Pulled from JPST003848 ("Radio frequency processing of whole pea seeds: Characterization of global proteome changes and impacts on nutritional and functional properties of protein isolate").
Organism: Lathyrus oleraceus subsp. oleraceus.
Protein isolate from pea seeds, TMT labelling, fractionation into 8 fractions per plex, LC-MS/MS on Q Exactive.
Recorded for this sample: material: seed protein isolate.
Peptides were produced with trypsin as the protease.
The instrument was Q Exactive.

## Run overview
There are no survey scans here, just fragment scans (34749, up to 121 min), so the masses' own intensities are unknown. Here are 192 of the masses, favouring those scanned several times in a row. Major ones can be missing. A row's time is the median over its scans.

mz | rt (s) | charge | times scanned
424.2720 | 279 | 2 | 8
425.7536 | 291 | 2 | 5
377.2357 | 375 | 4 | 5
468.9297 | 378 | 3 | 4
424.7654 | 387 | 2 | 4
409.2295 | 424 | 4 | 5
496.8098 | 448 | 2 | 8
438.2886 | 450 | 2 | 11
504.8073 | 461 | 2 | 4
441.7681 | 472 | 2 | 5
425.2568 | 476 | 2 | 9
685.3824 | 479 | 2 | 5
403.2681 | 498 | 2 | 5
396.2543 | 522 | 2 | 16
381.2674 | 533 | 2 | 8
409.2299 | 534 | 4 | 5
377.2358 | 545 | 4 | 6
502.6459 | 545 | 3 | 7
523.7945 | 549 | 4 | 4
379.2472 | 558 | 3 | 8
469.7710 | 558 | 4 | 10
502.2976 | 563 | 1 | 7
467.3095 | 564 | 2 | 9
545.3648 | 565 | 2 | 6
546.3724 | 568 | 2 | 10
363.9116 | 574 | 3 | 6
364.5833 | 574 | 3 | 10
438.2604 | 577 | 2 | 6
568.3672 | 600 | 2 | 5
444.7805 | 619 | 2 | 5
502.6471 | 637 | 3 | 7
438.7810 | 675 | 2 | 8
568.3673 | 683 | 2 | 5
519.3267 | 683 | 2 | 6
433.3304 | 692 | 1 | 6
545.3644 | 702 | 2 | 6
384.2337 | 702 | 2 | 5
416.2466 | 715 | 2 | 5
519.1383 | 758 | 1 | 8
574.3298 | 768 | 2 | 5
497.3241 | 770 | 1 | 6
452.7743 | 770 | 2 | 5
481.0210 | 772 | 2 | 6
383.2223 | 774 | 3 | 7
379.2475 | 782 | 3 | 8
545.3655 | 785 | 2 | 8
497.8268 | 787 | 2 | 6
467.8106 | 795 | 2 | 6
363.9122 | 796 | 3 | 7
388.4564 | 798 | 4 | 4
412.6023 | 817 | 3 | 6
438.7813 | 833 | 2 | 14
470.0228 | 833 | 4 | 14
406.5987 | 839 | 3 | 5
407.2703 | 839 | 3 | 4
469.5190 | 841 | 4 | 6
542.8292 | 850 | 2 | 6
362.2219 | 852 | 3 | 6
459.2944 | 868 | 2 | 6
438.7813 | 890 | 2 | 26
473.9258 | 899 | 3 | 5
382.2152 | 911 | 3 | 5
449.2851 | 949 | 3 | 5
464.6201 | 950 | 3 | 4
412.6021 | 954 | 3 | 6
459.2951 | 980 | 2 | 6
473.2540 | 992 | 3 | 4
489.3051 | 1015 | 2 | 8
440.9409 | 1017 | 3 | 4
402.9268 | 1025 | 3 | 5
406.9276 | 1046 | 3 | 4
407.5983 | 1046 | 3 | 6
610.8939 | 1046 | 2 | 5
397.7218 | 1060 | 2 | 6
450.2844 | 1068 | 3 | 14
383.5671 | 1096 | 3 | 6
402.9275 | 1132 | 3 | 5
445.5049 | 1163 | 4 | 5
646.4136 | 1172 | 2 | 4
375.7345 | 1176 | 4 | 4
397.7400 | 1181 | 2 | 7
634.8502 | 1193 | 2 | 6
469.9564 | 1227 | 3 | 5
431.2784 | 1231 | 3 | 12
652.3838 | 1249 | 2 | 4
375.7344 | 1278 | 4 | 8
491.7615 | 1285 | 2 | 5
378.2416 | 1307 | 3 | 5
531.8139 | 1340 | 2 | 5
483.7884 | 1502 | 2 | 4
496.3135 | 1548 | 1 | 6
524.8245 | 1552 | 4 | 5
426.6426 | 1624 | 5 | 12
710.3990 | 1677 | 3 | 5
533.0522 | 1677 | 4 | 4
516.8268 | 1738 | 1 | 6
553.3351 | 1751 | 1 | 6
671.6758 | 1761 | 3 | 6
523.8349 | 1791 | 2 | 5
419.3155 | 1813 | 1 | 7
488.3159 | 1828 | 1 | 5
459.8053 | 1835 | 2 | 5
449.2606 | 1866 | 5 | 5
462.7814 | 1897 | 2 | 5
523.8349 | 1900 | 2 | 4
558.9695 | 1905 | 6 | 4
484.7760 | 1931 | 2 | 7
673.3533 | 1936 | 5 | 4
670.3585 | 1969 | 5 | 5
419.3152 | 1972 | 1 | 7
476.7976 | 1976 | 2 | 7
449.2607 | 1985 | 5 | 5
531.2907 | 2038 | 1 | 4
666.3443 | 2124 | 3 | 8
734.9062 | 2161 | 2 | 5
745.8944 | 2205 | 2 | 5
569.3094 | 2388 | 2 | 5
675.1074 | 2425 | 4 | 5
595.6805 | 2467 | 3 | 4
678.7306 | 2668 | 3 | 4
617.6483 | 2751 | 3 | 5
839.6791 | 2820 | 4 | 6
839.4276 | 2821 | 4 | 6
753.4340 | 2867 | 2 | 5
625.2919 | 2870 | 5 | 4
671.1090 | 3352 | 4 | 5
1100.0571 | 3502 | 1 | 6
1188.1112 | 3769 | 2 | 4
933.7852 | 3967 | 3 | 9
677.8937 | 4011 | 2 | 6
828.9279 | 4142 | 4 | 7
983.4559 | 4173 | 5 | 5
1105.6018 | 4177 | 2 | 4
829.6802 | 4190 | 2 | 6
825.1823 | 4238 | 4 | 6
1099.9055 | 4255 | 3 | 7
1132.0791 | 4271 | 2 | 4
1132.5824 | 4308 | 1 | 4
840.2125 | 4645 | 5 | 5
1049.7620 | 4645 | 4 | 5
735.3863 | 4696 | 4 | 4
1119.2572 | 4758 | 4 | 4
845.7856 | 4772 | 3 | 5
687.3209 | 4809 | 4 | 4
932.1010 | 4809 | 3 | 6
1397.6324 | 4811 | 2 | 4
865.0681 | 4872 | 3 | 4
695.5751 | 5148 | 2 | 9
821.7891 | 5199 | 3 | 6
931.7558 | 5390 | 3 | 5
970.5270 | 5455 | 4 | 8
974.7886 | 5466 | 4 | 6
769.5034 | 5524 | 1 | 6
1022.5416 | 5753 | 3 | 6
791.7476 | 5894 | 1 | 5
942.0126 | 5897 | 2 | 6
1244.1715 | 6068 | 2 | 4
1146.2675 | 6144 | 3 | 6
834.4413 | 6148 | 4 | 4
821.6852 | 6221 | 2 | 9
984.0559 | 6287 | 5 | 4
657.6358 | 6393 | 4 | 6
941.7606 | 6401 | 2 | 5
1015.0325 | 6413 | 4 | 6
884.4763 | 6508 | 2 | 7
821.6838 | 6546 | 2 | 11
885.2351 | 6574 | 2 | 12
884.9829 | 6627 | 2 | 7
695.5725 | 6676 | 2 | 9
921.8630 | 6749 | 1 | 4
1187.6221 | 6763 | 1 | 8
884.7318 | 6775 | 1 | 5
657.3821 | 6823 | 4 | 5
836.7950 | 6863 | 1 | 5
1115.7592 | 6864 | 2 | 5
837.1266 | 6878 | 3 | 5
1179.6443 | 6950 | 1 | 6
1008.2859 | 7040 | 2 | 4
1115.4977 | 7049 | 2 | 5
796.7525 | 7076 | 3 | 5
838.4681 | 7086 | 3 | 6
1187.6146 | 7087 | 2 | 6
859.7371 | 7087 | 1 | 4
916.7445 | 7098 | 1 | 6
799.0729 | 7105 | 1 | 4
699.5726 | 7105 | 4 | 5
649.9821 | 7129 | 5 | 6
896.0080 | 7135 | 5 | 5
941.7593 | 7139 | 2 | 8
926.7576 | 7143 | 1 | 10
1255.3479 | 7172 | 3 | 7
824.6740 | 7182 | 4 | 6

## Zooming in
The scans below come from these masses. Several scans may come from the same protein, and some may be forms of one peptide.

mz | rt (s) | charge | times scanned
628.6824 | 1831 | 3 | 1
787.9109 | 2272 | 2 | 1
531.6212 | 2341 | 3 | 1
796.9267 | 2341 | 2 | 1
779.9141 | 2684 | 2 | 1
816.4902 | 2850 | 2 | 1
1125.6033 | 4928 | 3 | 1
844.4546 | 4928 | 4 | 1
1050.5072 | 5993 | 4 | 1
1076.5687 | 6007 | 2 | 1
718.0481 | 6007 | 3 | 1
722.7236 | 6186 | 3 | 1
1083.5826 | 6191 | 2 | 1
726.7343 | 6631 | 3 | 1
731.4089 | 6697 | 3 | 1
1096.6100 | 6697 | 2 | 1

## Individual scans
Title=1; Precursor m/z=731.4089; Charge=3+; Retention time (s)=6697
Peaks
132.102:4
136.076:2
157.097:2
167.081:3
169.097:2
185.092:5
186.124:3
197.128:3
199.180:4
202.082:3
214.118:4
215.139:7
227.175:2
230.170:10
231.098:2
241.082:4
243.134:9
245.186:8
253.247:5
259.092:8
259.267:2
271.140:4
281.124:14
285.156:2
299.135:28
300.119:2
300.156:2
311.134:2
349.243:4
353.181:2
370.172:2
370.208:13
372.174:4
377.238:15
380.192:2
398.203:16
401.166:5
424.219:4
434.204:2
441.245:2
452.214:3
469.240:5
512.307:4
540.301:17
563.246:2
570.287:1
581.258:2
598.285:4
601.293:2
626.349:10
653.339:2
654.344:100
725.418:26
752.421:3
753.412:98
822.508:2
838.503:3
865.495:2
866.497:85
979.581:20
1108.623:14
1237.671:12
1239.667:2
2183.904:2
Peptide: (+229.16)-FYNVLIEELPSNVAELL - 0.99
Source protein: a variant or close relative of RNA helicase (KIW84_040599, Q8H1A4)
Peak annotations: 654.34: b(3)+, 753.41: b(4)+, 866.50: b(5)+, 299.14: int PSN, 725.42: a(4)+, 979.58: b(6)+, 540.30: b(2)+, 398.20: int PSNV, 377.24: b(1)+, 1108.62: b(7)+, 281.12: int PSN-H2O, 1237.67: b(8)+, 626.35: a(3)+, 230.17: tag ion, 243.13: int IE, 259.09: int EE, 245.19: y(2)+, 215.14: int IE-CO, 185.09: int PS, 469.24: int PSNVA, 349.24: a(1)+, 132.10: y(1)+, 241.08: int EE-H2O, 512.31: a(2)+, 598.29: int PSNVAE, 372.17: int IEE, 214.12: int NV, 167.08: int PS-H2O, 186.12: int NV-CO, 202.08: int SN, 838.50: a(5)+, 157.10: int PS-CO, 285.16: int NVA, 227.18: y(2)-H2O+, 231.10: int EE-CO, 300.16: int VAE, 136.08: imm. Y

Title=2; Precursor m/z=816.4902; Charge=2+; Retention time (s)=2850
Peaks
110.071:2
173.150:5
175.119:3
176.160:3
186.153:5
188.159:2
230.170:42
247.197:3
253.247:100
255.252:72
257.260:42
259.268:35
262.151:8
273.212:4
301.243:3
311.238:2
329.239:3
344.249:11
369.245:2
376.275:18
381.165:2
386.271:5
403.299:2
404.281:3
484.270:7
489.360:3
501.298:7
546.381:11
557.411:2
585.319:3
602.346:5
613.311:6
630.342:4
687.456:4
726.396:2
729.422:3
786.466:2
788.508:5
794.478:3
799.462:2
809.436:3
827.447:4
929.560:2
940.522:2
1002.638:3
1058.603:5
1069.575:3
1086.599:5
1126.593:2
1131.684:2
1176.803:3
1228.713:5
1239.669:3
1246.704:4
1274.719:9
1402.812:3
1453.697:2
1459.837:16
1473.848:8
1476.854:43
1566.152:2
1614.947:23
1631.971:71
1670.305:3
Peptide: (+229.16)-RDELTLEGIK(+229.16) - 0.99
Source protein: RNA helicase (KIW84_040599, Q8H1A4)
Peak annotations: 1631.97: parent+, 230.17: tag ion, 376.28: y(1)+, 546.38: y(3)+, 484.27: b(2)-NH3+, 501.30: b(2)+, 613.31: b(3)-NH3+, 386.27: b(1)+, 1058.60: a(7)+, 788.51: y(5)+, 1086.60: b(7)+, 602.35: a(3)+, 630.34: b(3)+, 827.45: b(5)-NH3+, 1246.70: y(9)+, 1069.58: b(7)-NH3+, 1239.67: b(9)-NH3+, 489.36: y(2)+, 1002.64: y(7)+, 1126.59: b(8)-NH3+, 726.40: b(4)-NH3+, 1131.68: y(8)+, 940.52: b(6)-NH3+

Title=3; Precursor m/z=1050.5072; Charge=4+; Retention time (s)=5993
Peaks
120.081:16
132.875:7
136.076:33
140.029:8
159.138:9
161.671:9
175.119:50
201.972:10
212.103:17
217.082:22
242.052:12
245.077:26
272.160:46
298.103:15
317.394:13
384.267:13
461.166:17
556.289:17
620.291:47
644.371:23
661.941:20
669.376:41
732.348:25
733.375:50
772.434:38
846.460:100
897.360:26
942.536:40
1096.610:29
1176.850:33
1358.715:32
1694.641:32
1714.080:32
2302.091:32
Peptide: (+229.16)-M(+15.99)NELLSTDGQELITTYDEVYDTFDAM(+15.99)GLQENLLR - 0.60
Source protein: a variant or close relative of RNA helicase (KIW84_040599, Q8H1A4), if the peptide is right
Peak annotations: 846.46: b(5)+, 175.12: y(1)+, 733.38: b(4)+, 620.29: b(3)+, 669.38: b(4)-CH4SO+, 942.54: y(8)+, 772.43: y(6)+, 136.08: imm. Y, 1096.61: y(10)-CH4SO+, 245.08: int DE, 644.37: y(5)+, 217.08: int TD, 556.29: b(3)-CH4SO+, 120.08: imm. F

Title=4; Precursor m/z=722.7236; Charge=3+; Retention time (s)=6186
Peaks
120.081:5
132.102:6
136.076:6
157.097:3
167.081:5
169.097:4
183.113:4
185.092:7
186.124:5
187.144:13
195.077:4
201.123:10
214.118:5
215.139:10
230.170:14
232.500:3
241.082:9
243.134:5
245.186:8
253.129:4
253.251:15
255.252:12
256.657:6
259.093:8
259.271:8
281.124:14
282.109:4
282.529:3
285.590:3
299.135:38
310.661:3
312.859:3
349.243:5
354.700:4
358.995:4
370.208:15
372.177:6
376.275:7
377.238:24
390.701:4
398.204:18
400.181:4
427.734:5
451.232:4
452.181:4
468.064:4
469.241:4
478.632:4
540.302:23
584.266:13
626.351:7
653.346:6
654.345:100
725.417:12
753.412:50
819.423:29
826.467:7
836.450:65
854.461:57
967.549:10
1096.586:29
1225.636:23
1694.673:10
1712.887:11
Peptide: (+229.16)-FYNVTIEELPSNVADLL - 0.98
Source protein: a variant or close relative of RNA helicase (KIW84_040599, Q8H1A4)
Peak annotations: 654.35: b(3)+, 836.45: b(5)-H2O+, 854.46: b(5)+, 753.41: b(4)+, 299.14: int PSN, 1096.59: b(7)+, 377.24: b(1)+, 540.30: b(2)+, 1225.64: b(8)+, 398.20: int PSNV, 230.17: tag ion, 281.12: int PSN-H2O, 584.27: int PSNVAD, 187.14: int TI-CO, 725.42: a(4)+, 215.14: int TI, 967.55: b(6)+, 201.12: int VT, 241.08: int EE-H2O, 259.09: int EE, 245.19: y(2)+, 626.35: a(3)+, 185.09: int PS, 826.47: a(5)+, 136.08: imm. Y, 372.18: int IEE, 132.10: y(1)+, 243.13: int IE, 167.08: int PS-H2O, 120.08: imm. F, 186.12: int NV-CO, 349.24: a(1)+, 214.12: int NV, 469.24: int PSNVA, 400.18: int NVAD, 183.11: int VT-H2O, 157.10: int PS-CO

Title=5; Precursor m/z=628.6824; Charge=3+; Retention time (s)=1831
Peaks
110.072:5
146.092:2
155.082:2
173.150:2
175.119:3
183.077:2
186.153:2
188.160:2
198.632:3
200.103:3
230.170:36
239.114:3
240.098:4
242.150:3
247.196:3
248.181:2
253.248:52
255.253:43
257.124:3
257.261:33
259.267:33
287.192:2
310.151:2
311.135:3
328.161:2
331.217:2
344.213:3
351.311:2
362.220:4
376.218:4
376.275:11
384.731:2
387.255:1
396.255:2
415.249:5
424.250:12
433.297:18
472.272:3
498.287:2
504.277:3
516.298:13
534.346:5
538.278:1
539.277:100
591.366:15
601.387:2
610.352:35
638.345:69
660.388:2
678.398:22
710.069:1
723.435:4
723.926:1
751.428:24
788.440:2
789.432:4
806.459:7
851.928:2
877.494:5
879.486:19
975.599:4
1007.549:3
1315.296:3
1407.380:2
Peptide: (+229.16)-GHDVIQQAQSGTGK(+229.16) - 0.99
Source protein: RNA helicase (KIW84_040599, Q8H1A4)
Peak annotations: 539.28: b(3)+, 638.35: b(4)+, 230.17: tag ion, 610.35: a(4)+, 751.43: b(5)+, 678.40: y(5)+, 879.49: b(6)+, 433.30: y(2)+, 591.37: y(4)+, 424.25: b(2)+, 376.28: y(1)+, 806.46: y(6)+, 877.49: y(7)+, 534.35: y(3)+, 110.07: imm. H, 789.43: y(6)-NH3+, 376.22: b(5)++, 723.44: a(5)+, 1007.55: b(7)+, 504.28: b(7)++, 200.10: int QA, 257.12: int QQ, 242.15: int IQ, 287.19: b(1)+, 788.44: y(6)-H2O+, 396.26: a(2)+, 660.39: y(5)-H2O+, 328.16: int QQA

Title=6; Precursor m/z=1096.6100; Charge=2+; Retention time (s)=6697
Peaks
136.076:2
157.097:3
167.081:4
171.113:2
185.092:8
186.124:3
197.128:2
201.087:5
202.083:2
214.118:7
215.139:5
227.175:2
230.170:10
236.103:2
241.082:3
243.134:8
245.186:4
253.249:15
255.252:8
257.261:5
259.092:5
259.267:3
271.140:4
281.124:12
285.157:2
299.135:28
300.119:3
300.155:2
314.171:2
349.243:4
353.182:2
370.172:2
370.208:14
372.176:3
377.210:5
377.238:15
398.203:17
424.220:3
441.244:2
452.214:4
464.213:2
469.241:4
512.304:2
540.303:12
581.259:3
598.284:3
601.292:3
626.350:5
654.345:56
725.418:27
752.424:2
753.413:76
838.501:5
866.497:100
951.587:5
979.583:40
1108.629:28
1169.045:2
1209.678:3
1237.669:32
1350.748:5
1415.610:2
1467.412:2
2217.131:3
Same neutral mass as scan 1, at another charge and at about the same time. Recurring here: scan 1's b(2)+, b(3)+, b(4)+, b(5)+, b(6)+, b(7)+, b(8)+ and y(2)+.
Peptide: (+229.16)-FYNVLIEELPSNVAELL - 0.99
Source protein: a variant or close relative of RNA helicase (KIW84_040599, Q8H1A4)
Peak annotations: 866.50: b(5)+, 753.41: b(4)+, 654.35: b(3)+, 979.58: b(6)+, 1237.67: b(8)+, 1108.63: b(7)+, 299.14: int PSN, 725.42: a(4)+, 398.20: int PSNV, 377.24: b(1)+, 281.12: int PSN-H2O, 540.30: b(2)+, 230.17: tag ion, 243.13: int IE, 185.09: int PS, 214.12: int NV, 1350.75: b(9)+, 626.35: a(3)+, 215.14: int IE-CO, 259.09: int EE, 201.09: int AE, 951.59: a(6)+, 838.50: a(5)+, 349.24: a(1)+, 469.24: int PSNVA, 167.08: int PS-H2O, 245.19: y(2)+, 186.12: int NV-CO, 598.28: int PSNVAE, 157.10: int PS-CO, 1209.68: a(8)+, 372.18: int IEE, 241.08: int EE-H2O, 171.11: int VA, 285.16: int NVA, 300.16: int VAE, 202.08: int SN, 136.08: imm. Y, 512.30: a(2)+, 227.18: y(2)-H2O+, 314.17: int AEL

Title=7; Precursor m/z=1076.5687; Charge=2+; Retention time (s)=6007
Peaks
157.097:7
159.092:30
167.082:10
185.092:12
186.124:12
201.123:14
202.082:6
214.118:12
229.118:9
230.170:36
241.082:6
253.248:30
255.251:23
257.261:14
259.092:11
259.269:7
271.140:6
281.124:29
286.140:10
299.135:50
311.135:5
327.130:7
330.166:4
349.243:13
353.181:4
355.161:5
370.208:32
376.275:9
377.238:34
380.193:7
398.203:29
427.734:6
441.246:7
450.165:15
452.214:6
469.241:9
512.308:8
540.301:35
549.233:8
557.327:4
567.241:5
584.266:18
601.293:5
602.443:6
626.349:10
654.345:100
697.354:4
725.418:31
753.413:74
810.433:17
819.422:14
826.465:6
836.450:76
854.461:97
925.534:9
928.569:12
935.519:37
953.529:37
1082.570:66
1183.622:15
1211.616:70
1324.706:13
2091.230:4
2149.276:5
Peptide: (+229.16)-FYNVTVEELPSNVADLL - 0.98
Source protein: a variant or close relative of RNA helicase (KIW84_040599, Q8H1A4)
Peak annotations: 654.35: b(3)+, 854.46: b(5)+, 836.45: b(5)-H2O+, 753.41: b(4)+, 1211.62: b(8)+, 1082.57: b(7)+, 299.14: int PSN, 935.52: b(6)-H2O+, 953.53: b(6)+, 230.17: tag ion, 540.30: b(2)+, 377.24: b(1)+, 725.42: a(4)+, 398.20: int PSNV, 281.12: int PSN-H2O, 584.27: int PSNVAD, 810.43: y(8)-H2O+, 1183.62: a(8)+, 201.12: int VT, 349.24: a(1)+, 1324.71: b(9)+, 214.12: int NV, 186.12: int NV-CO, 185.09: int PS, 259.09: int EE, 167.08: int PS-H2O, 286.14: int VAD, 626.35: a(3)+, 925.53: a(6)+, 229.12: int VE, 469.24: int PSNVA, 512.31: a(2)+, 157.10: int PS-CO, 202.08: int SN, 241.08: int EE-H2O, 826.47: a(5)+, 330.17: int TVE

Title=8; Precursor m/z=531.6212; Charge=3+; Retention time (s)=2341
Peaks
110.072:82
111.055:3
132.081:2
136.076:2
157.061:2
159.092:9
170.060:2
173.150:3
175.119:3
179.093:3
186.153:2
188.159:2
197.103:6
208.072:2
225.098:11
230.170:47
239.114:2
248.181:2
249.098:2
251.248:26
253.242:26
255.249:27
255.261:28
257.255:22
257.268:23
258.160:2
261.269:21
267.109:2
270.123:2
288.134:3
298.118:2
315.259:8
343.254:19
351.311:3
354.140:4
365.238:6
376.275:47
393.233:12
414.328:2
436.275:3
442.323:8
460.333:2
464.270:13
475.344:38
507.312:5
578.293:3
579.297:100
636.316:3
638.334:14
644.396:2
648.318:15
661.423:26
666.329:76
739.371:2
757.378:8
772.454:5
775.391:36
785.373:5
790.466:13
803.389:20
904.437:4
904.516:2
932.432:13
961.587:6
Peptide: (+229.16)-YADSHEWVK(+229.16) - 0.99
Source protein: Glycine cleavage system H protein (KIW84_073349, A0A9D4ZVG3)
Peak annotations: 579.30: b(3)+, 110.07: imm. H, 666.33: b(4)+, 230.17: tag ion, 376.28: y(1)+, 475.34: y(2)+, 775.39: a(5)+, 661.42: y(3)+, 803.39: b(5)+, 648.32: b(4)-H2O+, 638.33: a(4)+, 790.47: y(4)+, 932.43: b(6)+, 464.27: b(2)+, 393.23: b(1)+, 225.10: int SH, 159.09: imm. W, 365.24: a(1)+, 197.10: int SH-CO, 785.37: b(5)-H2O+, 772.45: y(4)-H2O+, 354.14: int SHE, 904.44: a(6)+, 436.28: a(2)+, 267.11: int HE, 239.11: int HE-CO, 249.10: int HE-H2O, 644.40: y(3)-NH3+, 136.08: imm. Y

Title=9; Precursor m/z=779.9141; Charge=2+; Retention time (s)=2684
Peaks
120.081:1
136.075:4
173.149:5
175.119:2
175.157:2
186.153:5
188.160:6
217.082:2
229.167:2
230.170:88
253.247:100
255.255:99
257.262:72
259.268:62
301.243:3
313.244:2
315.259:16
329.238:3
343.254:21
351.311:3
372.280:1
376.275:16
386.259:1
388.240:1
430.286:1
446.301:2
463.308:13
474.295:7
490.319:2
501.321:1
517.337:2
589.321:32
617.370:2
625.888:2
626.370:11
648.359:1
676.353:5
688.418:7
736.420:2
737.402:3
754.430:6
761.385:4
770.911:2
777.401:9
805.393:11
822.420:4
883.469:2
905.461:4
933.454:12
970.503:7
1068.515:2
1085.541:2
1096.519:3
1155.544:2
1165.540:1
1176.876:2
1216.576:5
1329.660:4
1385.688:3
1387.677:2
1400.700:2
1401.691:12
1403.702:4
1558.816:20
Peptide: (+229.16)-LMDSEQYSK(+229.16) - 0.99
Source protein: Glycine cleavage system H protein (KIW84_073349, A0A9D4ZVG3)
Peak annotations: 230.17: tag ion, 589.32: b(3)+, 343.25: b(1)+, 1558.82: parent+, 315.26: a(1)+, 376.28: y(1)+, 463.31: y(2)+, 933.45: b(6)+, 626.37: y(3)+, 805.39: b(5)+, 777.40: a(5)+, 970.50: y(6)+, 474.30: b(2)+, 754.43: y(4)+, 1216.58: y(8)+, 676.35: b(4)+, 905.46: a(6)+, 136.08: imm. Y, 737.40: y(4)-NH3+, 1096.52: b(7)+, 1068.52: a(7)+, 446.30: a(2)+, 770.91: parent-H2O++, 736.42: y(4)-H2O+, 883.47: y(5)+, 1165.54: b(8)-H2O+, 648.36: a(4)+

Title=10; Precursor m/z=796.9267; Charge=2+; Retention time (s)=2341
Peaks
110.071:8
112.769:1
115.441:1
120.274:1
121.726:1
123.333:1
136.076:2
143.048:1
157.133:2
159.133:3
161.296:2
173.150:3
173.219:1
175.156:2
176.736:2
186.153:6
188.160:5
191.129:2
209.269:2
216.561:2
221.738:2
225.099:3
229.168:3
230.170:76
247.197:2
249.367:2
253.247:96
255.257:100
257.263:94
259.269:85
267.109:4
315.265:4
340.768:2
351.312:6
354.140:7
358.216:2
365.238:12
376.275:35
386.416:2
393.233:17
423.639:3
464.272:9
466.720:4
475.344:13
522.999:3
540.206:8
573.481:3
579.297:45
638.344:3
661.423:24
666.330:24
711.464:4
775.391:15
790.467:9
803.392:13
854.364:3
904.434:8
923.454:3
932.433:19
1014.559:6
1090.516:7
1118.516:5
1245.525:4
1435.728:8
Same neutral mass as scan 8, in a different charge state and at about the same time. Shared peaks include that scan's b(3)+, b(4)+, b(5)+, b(6)+, y(1)+, y(2)+, y(3)+ and y(4)+.
Peptide: (+229.16)-YADSHEWVK(+229.16) - 0.99
Source protein: Glycine cleavage system H protein (KIW84_073349, A0A9D4ZVG3)
Peak annotations: 230.17: tag ion, 579.30: b(3)+, 376.28: y(1)+, 661.42: y(3)+, 666.33: b(4)+, 932.43: b(6)+, 393.23: b(1)+, 775.39: a(5)+, 803.39: b(5)+, 475.34: y(2)+, 365.24: a(1)+, 790.47: y(4)+, 464.27: b(2)+, 110.07: imm. H, 904.43: a(6)+, 354.14: int SHE, 1090.52: a(7)+, 1014.56: y(6)+, 1118.52: b(7)+, 466.72: b(6)++, 136.08: imm. Y

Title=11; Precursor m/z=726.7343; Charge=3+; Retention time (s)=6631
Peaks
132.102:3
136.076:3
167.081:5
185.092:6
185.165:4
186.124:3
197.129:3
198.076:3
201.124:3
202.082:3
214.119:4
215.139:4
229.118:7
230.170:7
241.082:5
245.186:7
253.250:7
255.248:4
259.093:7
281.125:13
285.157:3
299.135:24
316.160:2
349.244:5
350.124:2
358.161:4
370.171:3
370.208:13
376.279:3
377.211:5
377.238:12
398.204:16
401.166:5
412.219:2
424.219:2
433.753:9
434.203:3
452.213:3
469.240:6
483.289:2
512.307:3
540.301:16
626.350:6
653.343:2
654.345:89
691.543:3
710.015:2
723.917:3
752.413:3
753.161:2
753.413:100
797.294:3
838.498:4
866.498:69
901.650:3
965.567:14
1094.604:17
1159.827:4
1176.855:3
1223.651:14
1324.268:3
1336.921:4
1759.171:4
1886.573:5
Peptide: (+229.16)-FYNVLVEELPSNVAELL - 0.99
Source protein: RNA helicase (KIW84_040599, Q8H1A4)
Peak annotations: 753.41: b(4)+, 654.35: b(3)+, 866.50: b(5)+, 299.14: int PSN, 1094.60: b(7)+, 540.30: b(2)+, 398.20: int PSNV, 965.57: b(6)+, 1223.65: b(8)+, 281.13: int PSN-H2O, 377.24: b(1)+, 245.19: y(2)+, 259.09: int EE, 229.12: int VE, 230.17: tag ion, 469.24: int PSNVA, 626.35: a(3)+, 185.09: int PS, 241.08: int EE-H2O, 349.24: a(1)+, 167.08: int PS-H2O, 214.12: int NV, 838.50: a(5)+, 358.16: int VEE, 132.10: y(1)+, 186.12: int NV-CO, 136.08: imm. Y, 202.08: int SN, 285.16: int NVA, 201.12: int VE-CO, 512.31: a(2)+, 412.22: int LPSN

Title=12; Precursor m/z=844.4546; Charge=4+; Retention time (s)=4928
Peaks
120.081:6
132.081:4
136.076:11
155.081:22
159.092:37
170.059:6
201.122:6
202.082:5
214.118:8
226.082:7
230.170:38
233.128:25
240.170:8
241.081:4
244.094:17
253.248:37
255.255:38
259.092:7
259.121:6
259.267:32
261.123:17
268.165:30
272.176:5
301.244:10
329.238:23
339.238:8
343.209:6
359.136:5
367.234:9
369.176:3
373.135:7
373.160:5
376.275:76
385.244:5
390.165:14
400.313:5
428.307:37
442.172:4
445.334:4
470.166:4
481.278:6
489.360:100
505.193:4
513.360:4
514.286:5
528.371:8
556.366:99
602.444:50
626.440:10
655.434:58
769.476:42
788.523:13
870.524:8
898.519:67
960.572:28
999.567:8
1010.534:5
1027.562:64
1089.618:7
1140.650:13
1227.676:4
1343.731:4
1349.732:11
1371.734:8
Peptide: (+229.16)-VVQVNEELSGSPGLVNSSPYEN(+0.98)GWIIK(+229.16) - 0.95
Source protein: Glycine cleavage system H protein (KIW84_073349, A0A9D4ZVG3)
Peak annotations: 489.36: y(2)+, 556.37: b(3)+, 376.28: y(1)+, 898.52: b(6)+, 1027.56: b(7)+, 655.43: b(4)+, 602.44: y(3)+, 769.48: b(5)+, 230.17: tag ion, 159.09: imm. W, 428.31: b(2)+, 268.17: int PGL, 960.57: y(6)+, 233.13: int PY-CO, 329.24: b(1)+, 155.08: int PG, 244.09: int NE, 261.12: int PY, 390.17: int PYE, 788.52: y(4)+, 1140.65: b(8)+, 1349.73: y(9)+, 136.08: imm. Y, 301.24: a(1)+, 367.23: int PGLV, 999.57: a(7)+, 870.52: a(6)+, 528.37: a(3)+, 1371.73: b(11)+, 214.12: int VN, 226.08: int NE-H2O, 259.09: int EE, 1089.62: y(7)+, 373.14: int NEE, 481.28: int PGLVN, 201.12: int LS, 202.08: int NS, 1010.53: b(7)-NH3+, 359.14: int N(+0.98)GW, 400.31: a(2)+, 241.08: int EE-H2O, 505.19: int PYEN(+0.98), 1227.68: b(9)+, 1343.73: a(11)+

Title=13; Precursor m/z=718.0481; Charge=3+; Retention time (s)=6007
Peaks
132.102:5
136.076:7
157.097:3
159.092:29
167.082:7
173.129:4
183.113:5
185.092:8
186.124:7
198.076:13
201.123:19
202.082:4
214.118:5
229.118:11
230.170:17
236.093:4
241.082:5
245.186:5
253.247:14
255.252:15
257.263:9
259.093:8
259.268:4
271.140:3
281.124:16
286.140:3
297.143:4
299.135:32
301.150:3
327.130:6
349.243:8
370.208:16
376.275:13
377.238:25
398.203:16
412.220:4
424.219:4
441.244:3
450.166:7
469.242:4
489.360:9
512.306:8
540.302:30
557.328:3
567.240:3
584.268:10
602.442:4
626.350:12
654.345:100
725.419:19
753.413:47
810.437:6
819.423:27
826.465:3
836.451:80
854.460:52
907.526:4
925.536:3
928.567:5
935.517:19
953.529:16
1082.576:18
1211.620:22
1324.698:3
Same neutral mass as scan 7, in a different charge state and at about the same time. Recurring here: that scan's b(2)+, b(3)+, b(4)+, b(5)+, b(6)+, b(7)+, b(8)+ and b(9)+.
Peptide: (+229.16)-FYNVTVEELPSNVADLL - 0.99
Source protein: a variant or close relative of RNA helicase (KIW84_040599, Q8H1A4)
Peak annotations: 654.35: b(3)+, 836.45: b(5)-H2O+, 854.46: b(5)+, 753.41: b(4)+, 299.14: int PSN, 540.30: b(2)+, 377.24: b(1)+, 1211.62: b(8)+, 725.42: a(4)+, 935.52: b(6)-H2O+, 201.12: int VT, 1082.58: b(7)+, 230.17: tag ion, 281.12: int PSN-H2O, 953.53: b(6)+, 398.20: int PSNV, 626.35: a(3)+, 229.12: int VE, 584.27: int PSNVAD, 185.09: int PS, 259.09: int EE, 349.24: a(1)+, 512.31: a(2)+, 136.08: imm. Y, 167.08: int PS-H2O, 186.12: int NV-CO, 810.44: y(8)-H2O+, 241.08: int EE-H2O, 132.10: y(1)+, 183.11: int VT-H2O, 214.12: int NV, 245.19: y(2)+, 202.08: int SN, 173.13: int VT-CO, 412.22: int LPSN, 469.24: int PSNVA, 1324.70: b(9)+, 157.10: int PS-CO, 826.47: a(5)+, 301.15: int SNV, 286.14: int VAD, 925.54: a(6)+

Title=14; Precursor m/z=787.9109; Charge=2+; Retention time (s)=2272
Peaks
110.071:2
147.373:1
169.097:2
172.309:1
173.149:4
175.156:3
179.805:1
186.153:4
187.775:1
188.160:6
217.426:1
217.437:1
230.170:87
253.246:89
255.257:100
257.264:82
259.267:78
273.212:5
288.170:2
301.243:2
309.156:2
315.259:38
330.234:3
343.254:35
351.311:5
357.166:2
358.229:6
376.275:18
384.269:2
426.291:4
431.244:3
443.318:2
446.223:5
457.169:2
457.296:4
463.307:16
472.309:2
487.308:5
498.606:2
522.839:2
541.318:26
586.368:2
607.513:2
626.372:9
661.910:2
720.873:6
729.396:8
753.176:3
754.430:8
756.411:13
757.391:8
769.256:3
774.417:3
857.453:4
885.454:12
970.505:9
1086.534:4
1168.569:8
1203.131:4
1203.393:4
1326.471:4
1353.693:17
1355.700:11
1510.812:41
Against scan 9, the neutral mass is about 15.99 Da heavier. Shared peaks include that scan's b(1)+, y(1)+, y(2)+, y(3)+, y(4)+ and y(6)+.
Peptide: (+229.16)-LM(+15.99)DSEQYSK(+229.16) - 0.99
Source protein: Glycine cleavage system H protein (KIW84_073349, A0A9D4ZVG3)
Peak annotations: 230.17: tag ion, 315.26: a(1)+, 343.25: b(1)+, 541.32: b(3)-CH4SO+, 376.28: y(1)+, 463.31: y(2)+, 885.45: b(6)-CH4SO+, 626.37: y(3)+, 970.51: y(6)+, 757.39: b(5)-CH4SO+, 754.43: y(4)+, 1168.57: y(8)-CH4SO+, 426.29: b(2)-CH4SO+

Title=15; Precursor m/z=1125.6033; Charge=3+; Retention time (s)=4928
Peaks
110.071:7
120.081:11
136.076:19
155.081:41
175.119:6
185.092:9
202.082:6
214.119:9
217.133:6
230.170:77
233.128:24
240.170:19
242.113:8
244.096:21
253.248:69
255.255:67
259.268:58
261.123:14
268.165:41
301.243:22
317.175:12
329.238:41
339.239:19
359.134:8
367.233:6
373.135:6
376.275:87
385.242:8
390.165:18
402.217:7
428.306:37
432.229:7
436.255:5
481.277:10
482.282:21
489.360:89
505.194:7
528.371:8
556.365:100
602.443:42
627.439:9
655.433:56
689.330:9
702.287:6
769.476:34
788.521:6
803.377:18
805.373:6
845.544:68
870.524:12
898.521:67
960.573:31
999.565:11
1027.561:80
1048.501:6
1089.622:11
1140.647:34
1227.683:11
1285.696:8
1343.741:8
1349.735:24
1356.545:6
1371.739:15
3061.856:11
The same neutral mass as scan 12, in a different charge state and at about the same time. Recurring here: that scan's b(11)+, y(1)+, y(2)+, y(3)+, y(4)+, y(6)+, y(7)+ and y(9)+.
Peptide: (+229.16)-VVQVNEELSGSPGLVNSSPYEN(+0.98)GWIIK(+229.16) - 0.99
Source protein: Glycine cleavage system H protein (KIW84_073349, A0A9D4ZVG3)
Peak annotations: 556.37: b(3)+, 489.36: y(2)+, 376.28: y(1)+, 1027.56: b(7)+, 230.17: tag ion, 845.54: y(5)+, 898.52: b(6)+, 655.43: b(4)+, 602.44: y(3)+, 329.24: b(1)+, 268.17: int PGL, 155.08: int PG, 428.31: b(2)+, 1140.65: b(8)+, 769.48: b(5)+, 960.57: y(6)+, 233.13: int PY-CO, 1349.74: y(9)+, 301.24: a(1)+, 136.08: imm. Y, 390.17: int PYE, 1371.74: b(11)+, 261.12: int PY, 870.52: a(6)+, 999.57: a(7)+, 1227.68: b(9)+, 1089.62: y(7)+, 481.28: int PGLVN, 185.09: int SP, 214.12: int VN, 627.44: a(4)+, 528.37: a(3)+, 1343.74: a(11)+, 359.13: int N(+0.98)GW, 242.11: int GSP, 505.19: int PYEN(+0.98), 202.08: int NS, 788.52: y(4)+, 367.23: int PGLV, 373.14: int NEE

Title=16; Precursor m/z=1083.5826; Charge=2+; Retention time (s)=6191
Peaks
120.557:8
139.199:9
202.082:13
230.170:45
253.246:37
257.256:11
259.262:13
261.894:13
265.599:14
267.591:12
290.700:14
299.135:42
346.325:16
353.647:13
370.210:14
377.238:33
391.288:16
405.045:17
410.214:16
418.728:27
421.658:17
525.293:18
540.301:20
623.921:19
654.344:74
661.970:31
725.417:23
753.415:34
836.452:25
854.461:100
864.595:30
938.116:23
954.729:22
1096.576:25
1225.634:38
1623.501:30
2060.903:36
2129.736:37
The same neutral mass as scan 4, in a different charge state and at about the same time. Shared peaks include that scan's b(1)+, b(2)+, b(3)+, b(4)+, b(5)+ and b(8)+.
Peptide: (+229.16)-FYNVTIEELPSNVADLL - 0.90
Source protein: a variant or close relative of RNA helicase (KIW84_040599, Q8H1A4)
Peak annotations: 854.46: b(5)+, 654.34: b(3)+, 230.17: tag ion, 299.14: int PSN, 1225.63: b(8)+, 753.42: b(4)+, 377.24: b(1)+, 836.45: b(5)-H2O+, 725.42: a(4)+, 540.30: b(2)+

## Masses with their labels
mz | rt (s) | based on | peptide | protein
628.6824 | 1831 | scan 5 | (+229.16)-GHDVIQQAQSGTGK(+229.16) | RNA helicase (Q8H1A4)
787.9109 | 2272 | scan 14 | (+229.16)-LM(+15.99)DSEQYSK(+229.16) | Glycine cleavage system H protein (A0A9D4ZVG3)
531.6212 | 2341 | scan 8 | (+229.16)-YADSHEWVK(+229.16) | Glycine cleavage system H protein (A0A9D4ZVG3)
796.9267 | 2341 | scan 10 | (+229.16)-YADSHEWVK(+229.16) | Glycine cleavage system H protein (A0A9D4ZVG3)
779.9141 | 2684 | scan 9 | (+229.16)-LMDSEQYSK(+229.16) | Glycine cleavage system H protein (A0A9D4ZVG3)
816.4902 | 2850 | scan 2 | (+229.16)-RDELTLEGIK(+229.16) | RNA helicase (Q8H1A4)
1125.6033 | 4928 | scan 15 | (+229.16)-VVQVNEELSGSPGLVNSSPYEN(+0.98)GWIIK(+229.16) | Glycine cleavage system H protein (A0A9D4ZVG3)
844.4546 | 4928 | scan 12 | (+229.16)-VVQVNEELSGSPGLVNSSPYEN(+0.98)GWIIK(+229.16) | Glycine cleavage system H protein (A0A9D4ZVG3)
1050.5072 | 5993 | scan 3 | (+229.16)-M(+15.99)NELLSTDGQELITTYDEVYDTFDAM(+15.99)GLQENLLR (uncertain) | a variant or close relative of RNA helicase (Q8H1A4), if the peptide is right
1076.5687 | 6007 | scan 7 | (+229.16)-FYNVTVEELPSNVADLL | a variant or close relative of RNA helicase (Q8H1A4)
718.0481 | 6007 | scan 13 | (+229.16)-FYNVTVEELPSNVADLL | a variant or close relative of RNA helicase (Q8H1A4)
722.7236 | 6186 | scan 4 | (+229.16)-FYNVTIEELPSNVADLL | a variant or close relative of RNA helicase (Q8H1A4)
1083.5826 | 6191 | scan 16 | (+229.16)-FYNVTIEELPSNVADLL | a variant or close relative of RNA helicase (Q8H1A4)
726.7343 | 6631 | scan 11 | (+229.16)-FYNVLVEELPSNVAELL | RNA helicase (Q8H1A4)
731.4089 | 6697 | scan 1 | (+229.16)-FYNVLIEELPSNVAELL | a variant or close relative of RNA helicase (Q8H1A4)
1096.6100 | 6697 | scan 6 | (+229.16)-FYNVLIEELPSNVAELL | a variant or close relative of RNA helicase (Q8H1A4)

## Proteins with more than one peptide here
- Scans 1, 2, 4, 5, 6, 7, 11, 13 and 16: 6 peptides of RNA helicase (KIW84_040599, Q8H1A4) or of its close relatives. Scan 3 may belong here too.
- Scans 8, 9, 10, 12, 14 and 15: 3 peptides of Glycine cleavage system H protein (KIW84_073349, A0A9D4ZVG3). These scans cover residues 33-41, 100-126 and 138-146 of its 155 residues.